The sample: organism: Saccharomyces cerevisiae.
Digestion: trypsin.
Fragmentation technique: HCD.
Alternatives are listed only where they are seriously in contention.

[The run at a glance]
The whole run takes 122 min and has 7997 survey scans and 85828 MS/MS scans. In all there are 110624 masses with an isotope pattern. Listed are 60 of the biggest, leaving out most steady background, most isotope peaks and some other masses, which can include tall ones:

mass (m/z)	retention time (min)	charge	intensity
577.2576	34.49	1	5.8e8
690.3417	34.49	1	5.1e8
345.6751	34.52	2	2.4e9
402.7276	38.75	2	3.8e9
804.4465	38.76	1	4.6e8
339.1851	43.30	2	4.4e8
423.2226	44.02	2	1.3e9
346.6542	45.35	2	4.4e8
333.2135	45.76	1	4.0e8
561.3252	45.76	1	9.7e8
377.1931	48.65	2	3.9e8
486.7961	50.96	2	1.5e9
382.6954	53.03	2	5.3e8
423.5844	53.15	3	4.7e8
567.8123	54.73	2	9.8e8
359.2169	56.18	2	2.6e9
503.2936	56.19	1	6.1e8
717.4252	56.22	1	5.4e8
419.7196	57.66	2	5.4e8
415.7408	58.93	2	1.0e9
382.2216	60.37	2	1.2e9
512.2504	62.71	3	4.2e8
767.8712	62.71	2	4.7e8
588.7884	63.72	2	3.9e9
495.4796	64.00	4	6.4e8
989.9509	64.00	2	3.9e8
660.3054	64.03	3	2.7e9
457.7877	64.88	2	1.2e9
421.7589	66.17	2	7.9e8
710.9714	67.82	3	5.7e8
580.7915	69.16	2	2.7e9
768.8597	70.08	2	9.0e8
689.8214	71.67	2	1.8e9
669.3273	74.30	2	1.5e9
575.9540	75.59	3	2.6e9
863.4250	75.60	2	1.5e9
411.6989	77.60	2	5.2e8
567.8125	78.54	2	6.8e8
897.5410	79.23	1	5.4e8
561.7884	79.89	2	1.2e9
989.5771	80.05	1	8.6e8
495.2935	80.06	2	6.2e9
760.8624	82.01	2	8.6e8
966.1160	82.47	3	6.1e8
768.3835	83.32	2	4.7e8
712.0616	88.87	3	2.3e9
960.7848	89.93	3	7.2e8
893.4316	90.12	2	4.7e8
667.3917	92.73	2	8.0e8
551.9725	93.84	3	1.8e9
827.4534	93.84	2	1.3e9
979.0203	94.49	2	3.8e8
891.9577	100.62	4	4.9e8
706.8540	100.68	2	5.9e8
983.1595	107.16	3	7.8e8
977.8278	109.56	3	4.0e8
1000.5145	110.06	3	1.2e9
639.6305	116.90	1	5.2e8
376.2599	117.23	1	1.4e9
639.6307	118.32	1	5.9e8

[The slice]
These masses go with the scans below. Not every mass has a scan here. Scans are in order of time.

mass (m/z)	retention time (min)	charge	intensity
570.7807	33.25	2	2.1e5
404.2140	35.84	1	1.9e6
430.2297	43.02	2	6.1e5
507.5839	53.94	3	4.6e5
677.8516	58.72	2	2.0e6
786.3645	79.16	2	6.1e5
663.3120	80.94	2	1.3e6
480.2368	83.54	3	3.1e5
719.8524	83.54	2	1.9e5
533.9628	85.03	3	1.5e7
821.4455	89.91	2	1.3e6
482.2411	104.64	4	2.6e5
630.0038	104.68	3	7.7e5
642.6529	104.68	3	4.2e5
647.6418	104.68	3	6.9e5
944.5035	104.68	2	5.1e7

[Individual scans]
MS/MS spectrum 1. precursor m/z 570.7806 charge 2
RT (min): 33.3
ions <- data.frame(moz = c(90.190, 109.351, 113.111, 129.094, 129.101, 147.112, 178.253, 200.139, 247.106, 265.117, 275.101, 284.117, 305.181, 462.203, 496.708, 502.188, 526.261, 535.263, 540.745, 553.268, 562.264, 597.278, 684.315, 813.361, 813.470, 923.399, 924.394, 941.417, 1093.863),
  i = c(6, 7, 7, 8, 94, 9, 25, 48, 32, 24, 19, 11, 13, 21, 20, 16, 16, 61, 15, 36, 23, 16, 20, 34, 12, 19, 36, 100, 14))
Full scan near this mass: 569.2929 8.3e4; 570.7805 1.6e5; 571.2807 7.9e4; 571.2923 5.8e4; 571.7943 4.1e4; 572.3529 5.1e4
Annotation: 147.112 y1+ +K, 305.181 y3+ +AS, 597.278 y5+ +YE, 684.315 y6+ +S, 813.361 y7+ +E, 941.417 y8+ +Q, 535.263 y9++ +K, 200.139 b2+ +AK, 129.101 y1-H2O+, 923.399 y8-H2O+, 924.394 y8-NH3+, 462.203 y8-H2O++, 526.261 b5-H2O+, 562.264 p-NH3++
Plausible peptides:
1. AKQESYEASK (prob. 0.99)

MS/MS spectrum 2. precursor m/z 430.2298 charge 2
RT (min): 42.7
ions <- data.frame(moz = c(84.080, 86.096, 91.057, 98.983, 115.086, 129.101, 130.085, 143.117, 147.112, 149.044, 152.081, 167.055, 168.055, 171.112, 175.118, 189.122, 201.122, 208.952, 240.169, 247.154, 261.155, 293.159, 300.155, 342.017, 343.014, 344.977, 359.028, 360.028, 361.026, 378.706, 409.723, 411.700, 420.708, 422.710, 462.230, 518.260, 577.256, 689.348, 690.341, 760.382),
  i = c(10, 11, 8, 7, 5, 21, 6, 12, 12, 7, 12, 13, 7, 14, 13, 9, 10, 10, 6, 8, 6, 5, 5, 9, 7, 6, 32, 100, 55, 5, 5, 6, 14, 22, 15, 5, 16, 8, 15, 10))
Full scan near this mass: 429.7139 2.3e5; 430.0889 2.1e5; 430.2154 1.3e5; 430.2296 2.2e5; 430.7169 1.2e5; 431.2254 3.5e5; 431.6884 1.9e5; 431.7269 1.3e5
Annotation: 147.112 y1+ +K, 261.155 y2+ +N, 689.348 y6+, 760.382 y7+ +A, 171.112 b2+ +VA, 300.155 b3+ +E, 129.101 y1-H2O+, 130.085 y1-NH3+, 143.117 a2+, 84.080 Imm-K-NH3, 86.096 Imm-L/I
Plausible peptides:
1. VAEEGINK (prob. 0.99)

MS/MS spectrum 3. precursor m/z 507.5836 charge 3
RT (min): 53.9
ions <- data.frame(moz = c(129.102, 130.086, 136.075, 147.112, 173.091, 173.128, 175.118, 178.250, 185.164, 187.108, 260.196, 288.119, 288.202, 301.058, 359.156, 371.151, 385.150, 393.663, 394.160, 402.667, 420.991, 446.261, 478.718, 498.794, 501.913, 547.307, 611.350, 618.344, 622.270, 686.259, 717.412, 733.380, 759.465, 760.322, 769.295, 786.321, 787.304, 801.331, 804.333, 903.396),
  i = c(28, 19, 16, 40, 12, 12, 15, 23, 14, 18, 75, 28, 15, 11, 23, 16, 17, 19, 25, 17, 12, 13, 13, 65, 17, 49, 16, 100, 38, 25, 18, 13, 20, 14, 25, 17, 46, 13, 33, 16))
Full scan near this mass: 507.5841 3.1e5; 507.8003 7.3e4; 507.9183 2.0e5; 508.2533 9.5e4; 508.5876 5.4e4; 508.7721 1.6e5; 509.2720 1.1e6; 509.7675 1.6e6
Annotation: 147.112 y1+ +K, 260.196 y2+ +I, 446.261 y4+ +AD, 547.307 y5+ +T, 618.344 y6+ +A, 717.412 y7+ +V, 804.333 b6+, 402.667 b6++, 903.396 b7+ +V, 129.102 y1-H2O+, 130.086 y1-NH3+, 686.259 b5-NH3+, 786.321 b6-H2O+, 787.304 b6-NH3+, 393.663 b6-H2O++, 478.718 b8-H2O++, 622.270 b11-H2O++, 173.091 AT internal, 288.119 TAD internal, 359.156 ATAD internal
Plausible peptides:
1. QC[+71.0371]RDETVATADIK (prob. 0.90)

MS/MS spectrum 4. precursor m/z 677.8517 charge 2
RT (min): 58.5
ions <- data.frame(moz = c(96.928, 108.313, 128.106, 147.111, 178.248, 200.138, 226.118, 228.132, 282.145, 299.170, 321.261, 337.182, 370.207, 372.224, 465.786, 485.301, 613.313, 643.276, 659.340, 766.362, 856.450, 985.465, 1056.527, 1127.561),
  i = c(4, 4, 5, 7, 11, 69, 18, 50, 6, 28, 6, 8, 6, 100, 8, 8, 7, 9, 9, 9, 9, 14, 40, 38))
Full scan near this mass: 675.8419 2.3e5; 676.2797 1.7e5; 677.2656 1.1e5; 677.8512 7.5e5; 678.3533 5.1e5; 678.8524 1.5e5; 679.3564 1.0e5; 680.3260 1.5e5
Annotation: 147.111 y1+ +K, 372.224 y3+ +PQ, 485.301 y4+ +I, 856.450 y7+ +NQE, 1056.527 y9+ +AE, 1127.561 y10+ +A, 228.132 b2+ +NL, 299.170 b3+ +A, 370.207 b4+ +A, 282.145 b3-NH3+, 200.138 a2+, 226.118 PQ internal
Plausible peptides:
1. NLAAENQEIPQK (prob. 0.99)

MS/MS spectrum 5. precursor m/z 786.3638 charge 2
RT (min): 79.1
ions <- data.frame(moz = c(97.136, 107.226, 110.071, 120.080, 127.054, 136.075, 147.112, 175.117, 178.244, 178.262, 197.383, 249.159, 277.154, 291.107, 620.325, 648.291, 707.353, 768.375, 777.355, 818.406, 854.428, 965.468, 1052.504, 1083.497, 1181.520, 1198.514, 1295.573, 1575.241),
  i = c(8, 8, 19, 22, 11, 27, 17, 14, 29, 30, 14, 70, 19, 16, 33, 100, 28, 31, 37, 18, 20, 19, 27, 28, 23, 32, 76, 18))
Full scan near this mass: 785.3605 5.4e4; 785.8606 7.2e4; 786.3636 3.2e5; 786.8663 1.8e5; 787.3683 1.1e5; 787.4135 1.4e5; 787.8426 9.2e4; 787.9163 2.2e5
Annotation: 147.112 y1+ +K, 620.325 y6+, 707.353 y7+ +S, 854.428 y8+ +F, 1083.497 y10+ +DN, 1198.514 y11+ +D, 1295.573 y12+ +P, 648.291 y12++, 277.154 b2+ +IY, 249.159 a2+, 777.355 p-H2O++, 120.080 Imm-F, 136.075 Imm-Y
Plausible peptides:
1. IYPDDNFSGLESSK (prob. 0.99)

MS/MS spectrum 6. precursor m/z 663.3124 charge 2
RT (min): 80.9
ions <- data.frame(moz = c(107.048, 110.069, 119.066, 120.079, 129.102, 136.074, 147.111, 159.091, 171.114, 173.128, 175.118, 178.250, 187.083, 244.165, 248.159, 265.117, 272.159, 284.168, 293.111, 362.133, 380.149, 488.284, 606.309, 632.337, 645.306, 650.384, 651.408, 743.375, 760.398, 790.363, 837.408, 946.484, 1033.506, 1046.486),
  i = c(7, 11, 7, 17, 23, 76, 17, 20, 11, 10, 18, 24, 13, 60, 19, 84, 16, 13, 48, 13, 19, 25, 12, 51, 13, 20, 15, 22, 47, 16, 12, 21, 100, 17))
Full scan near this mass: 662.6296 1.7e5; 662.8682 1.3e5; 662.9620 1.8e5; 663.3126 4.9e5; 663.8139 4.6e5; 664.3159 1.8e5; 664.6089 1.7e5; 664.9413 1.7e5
Annotation: 147.111 y1+ +K, 244.165 y2+ +P, 488.284 y4+ +PF, 632.337 y6+ +GS, 760.398 y7+ +Q, 946.484 y8+ +W, 1033.506 y9+ +S, 293.111 b2+ +YE, 380.149 b3+ +S, 129.102 y1-H2O+, 743.375 y7-NH3+, 362.133 b3-H2O+, 265.117 a2+, 120.079 Imm-F, 136.074 Imm-Y, 159.091 Imm-W
Plausible peptides:
1. YESWQGSPFPK (prob. 0.99)

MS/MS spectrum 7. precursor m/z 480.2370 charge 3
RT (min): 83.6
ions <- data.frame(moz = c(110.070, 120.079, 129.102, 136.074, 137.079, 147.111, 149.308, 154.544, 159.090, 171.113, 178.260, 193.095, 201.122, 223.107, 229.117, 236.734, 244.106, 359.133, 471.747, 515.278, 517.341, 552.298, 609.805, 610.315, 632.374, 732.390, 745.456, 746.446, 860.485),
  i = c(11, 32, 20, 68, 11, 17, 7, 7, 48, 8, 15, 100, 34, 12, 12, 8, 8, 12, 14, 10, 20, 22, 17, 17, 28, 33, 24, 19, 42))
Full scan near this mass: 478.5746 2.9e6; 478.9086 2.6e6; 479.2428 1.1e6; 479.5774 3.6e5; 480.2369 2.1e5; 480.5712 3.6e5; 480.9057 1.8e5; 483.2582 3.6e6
Annotation: 147.111 y1+ +K, 517.341 y4+ +TLR, 632.374 y5+ +D, 745.456 y6+ +L, 860.485 y7+ +D, 552.298 y9++ +GW, 609.805 y10++ +D, 129.102 y1-H2O+, 515.278 y8-NH3++, 193.095 a2+, 201.122 DL-CO internal, 229.117 DL internal, 244.106 GW internal, 359.133 DGW internal, 136.074 Imm-Y, 159.090 Imm-W, 137.079 Imm-Y isotope
Plausible peptides:
1. GYDGWDLDTLRK (prob. 0.99)

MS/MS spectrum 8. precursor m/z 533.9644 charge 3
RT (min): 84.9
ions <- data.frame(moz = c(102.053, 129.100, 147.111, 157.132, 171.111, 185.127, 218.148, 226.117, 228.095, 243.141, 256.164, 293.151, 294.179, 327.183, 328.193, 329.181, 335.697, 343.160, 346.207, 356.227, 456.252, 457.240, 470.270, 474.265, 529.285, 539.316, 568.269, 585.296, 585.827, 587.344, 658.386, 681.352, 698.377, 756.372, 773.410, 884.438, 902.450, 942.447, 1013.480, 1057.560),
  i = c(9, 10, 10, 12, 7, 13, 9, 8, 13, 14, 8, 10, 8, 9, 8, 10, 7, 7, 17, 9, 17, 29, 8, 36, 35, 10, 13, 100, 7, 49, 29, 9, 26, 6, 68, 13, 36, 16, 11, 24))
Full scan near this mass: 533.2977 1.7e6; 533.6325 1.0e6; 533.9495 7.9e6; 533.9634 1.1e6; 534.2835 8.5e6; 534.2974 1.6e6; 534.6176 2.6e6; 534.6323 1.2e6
Annotation: 147.111 y1+ +K, 1057.560 y9+, 529.285 y9++, 585.827 y10++ +I, 228.095 b3-H2O+, 102.053 Imm-E
Plausible peptides:
1. SSAIAIPTHLYGLEK (prob. 0.60)
Likely co-fragmented peptide: NKLNDLEDALQQAK (3+), giving 218.148 y2+, 346.207 y3+, 356.227 b3+, 470.270 b4+, 474.265 y4+, 585.296 b5+, 658.386 y6+, 773.410 y7+, 942.447 b8+

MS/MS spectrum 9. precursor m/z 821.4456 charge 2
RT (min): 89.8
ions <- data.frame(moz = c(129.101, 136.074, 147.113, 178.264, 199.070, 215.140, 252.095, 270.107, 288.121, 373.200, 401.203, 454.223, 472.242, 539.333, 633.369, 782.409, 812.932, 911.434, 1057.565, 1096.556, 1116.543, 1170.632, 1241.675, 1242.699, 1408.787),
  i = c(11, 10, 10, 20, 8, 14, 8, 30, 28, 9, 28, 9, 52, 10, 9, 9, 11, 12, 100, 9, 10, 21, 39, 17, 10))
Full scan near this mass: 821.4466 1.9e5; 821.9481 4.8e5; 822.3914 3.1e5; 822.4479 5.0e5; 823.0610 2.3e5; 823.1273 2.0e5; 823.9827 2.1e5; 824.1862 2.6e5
Annotation: 147.113 y1+ +K, 1057.565 y9+, 1170.632 y10+ +I, 1241.675 y11+ +A, 288.121 b3+ +[Acetyl]-SSA, 401.203 b4+ +I, 472.242 b5+ +A, 129.101 y1-H2O+, 1408.787 y13-NH3+, 199.070 b2-H2O+, 270.107 b3-H2O+, 454.223 b5-H2O+, 812.932 p-NH3++, 136.074 Imm-Y
Plausible peptides:
1. [Acetyl]-SSAIAIPTHLYGLEK (prob. 0.40)

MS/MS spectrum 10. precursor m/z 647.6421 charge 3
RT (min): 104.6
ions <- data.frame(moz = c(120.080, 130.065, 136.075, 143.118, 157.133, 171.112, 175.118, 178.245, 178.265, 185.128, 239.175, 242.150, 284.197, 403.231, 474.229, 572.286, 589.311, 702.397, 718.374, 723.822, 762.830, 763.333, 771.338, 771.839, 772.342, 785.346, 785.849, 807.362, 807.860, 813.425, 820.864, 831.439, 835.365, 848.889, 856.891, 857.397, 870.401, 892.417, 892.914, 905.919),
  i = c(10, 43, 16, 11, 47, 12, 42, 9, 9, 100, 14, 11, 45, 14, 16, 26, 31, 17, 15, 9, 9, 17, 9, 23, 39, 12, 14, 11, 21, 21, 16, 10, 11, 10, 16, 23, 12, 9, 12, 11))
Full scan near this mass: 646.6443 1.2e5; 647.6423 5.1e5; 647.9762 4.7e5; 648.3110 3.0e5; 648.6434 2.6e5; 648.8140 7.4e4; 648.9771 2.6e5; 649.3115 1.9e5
Annotation: 175.118 y1+ +R, 403.231 y3+ +LD, 589.311 y4+ +W, 702.397 y5+ +L, 185.128 b2+ +IA, 284.197 b3+ +V, 572.286 y4-NH3+, 157.133 a2+, 143.118 AV-CO internal, 171.112 AV internal, 242.150 AVA internal, 136.075 Imm-Y
Plausible peptides:
1. IAVAPYGGTLNELWLDR + an iron(III) ion in place of three protons (+52.911 Da) (site open) (prob. 0.40)

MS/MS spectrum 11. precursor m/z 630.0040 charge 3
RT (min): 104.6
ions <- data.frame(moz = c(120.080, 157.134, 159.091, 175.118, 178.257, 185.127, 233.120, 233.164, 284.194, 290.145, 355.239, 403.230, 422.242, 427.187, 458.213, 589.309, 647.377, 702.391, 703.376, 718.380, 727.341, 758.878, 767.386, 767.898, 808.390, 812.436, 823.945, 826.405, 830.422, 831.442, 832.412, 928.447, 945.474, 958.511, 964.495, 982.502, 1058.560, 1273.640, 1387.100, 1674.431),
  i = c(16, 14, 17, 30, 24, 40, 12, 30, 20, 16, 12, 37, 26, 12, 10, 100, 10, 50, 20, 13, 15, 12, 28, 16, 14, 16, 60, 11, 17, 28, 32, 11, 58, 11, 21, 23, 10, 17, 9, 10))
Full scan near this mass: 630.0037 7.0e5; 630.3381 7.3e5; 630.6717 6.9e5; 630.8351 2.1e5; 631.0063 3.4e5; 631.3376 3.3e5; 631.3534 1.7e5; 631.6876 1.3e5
Annotation: 175.118 y1+ +R, 290.145 y2+ +D, 403.230 y3+ +L, 589.309 y4+ +W, 702.391 y5+ +L, 831.442 y6+ +E, 945.474 y7+ +N, 1058.560 y8+ +L, 1273.640 y11+ +GGT, 767.386 y13++ +PY, 185.127 b2+ +IA, 284.194 b3+ +V, 355.239 b4+ +A, 928.447 y7-NH3+, 758.878 y13-NH3++, 812.436 b9-H2O+, 157.134 a2+, 159.091 Imm-W
Plausible peptides:
1. IAVAPYGGTLNELWLDR (prob. 0.99)

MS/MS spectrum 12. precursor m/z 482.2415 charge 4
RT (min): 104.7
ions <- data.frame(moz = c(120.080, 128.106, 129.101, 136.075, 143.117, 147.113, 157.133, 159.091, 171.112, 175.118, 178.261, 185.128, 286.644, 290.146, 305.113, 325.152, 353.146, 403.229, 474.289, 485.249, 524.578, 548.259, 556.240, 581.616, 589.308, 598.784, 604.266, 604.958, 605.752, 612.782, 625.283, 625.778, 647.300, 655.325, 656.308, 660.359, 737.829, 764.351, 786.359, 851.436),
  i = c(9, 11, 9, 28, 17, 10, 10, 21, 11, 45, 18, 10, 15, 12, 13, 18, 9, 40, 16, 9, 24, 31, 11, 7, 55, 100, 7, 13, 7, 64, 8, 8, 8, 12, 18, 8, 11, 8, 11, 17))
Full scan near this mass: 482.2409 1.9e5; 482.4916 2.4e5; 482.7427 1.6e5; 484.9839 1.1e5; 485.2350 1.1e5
Relative to scan 11, this peptide measures about 37.95 Da heavier. Shared peaks include that scan's b2+, y1+, y2+, y3+ and y4+. Shifted by that mass, divided by the ion's charge: that scan's y13++ to 786.359.
Annotation: 175.118 y1+ +R, 290.146 y2+ +D, 403.229 y3+ +L, 589.308 y4+ +W, 656.308 y11++, 737.829 y12++ +Y, 786.359 y13++ +P, 185.128 b2+ +IA, 286.644 y4-NH3++, 647.300 y11-H2O++, 157.133 a2+, 136.075 Imm-Y, 159.091 Imm-W
Plausible peptides:
1. IAVAPYGGTLNELWLDR with a calcium ion in place of two protons (+37.947 Da) (unlocalised) (prob. 0.90)

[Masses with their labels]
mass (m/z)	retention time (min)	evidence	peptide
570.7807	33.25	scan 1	AKQESYEASK
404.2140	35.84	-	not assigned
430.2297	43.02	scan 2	VAEEGINK
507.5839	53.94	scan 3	QC[+71.0371]RDETVATADIK
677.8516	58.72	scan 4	NLAAENQEIPQK
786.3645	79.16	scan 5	IYPDDNFSGLESSK
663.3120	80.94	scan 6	YESWQGSPFPK
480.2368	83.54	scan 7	GYDGWDLDTLRK
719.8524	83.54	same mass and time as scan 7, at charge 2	GYDGWDLDTLRK
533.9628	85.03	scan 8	SSAIAIPTHLYGLEK (uncertain)
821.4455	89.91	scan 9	[Acetyl]-SSAIAIPTHLYGLEK (only a guess)
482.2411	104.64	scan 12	IAVAPYGGTLNELWLDR plus a calcium ion in place of two protons (+37.947 Da), site not determined
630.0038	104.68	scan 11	IAVAPYGGTLNELWLDR
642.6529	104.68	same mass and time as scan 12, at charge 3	IAVAPYGGTLNELWLDR, carrying a calcium ion in place of two protons (+37.947 Da) at an undetermined site
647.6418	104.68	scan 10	IAVAPYGGTLNELWLDR with an iron(III) ion in place of three protons (+52.911 Da) (unlocalised) (only a guess)
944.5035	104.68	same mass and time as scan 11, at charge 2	IAVAPYGGTLNELWLDR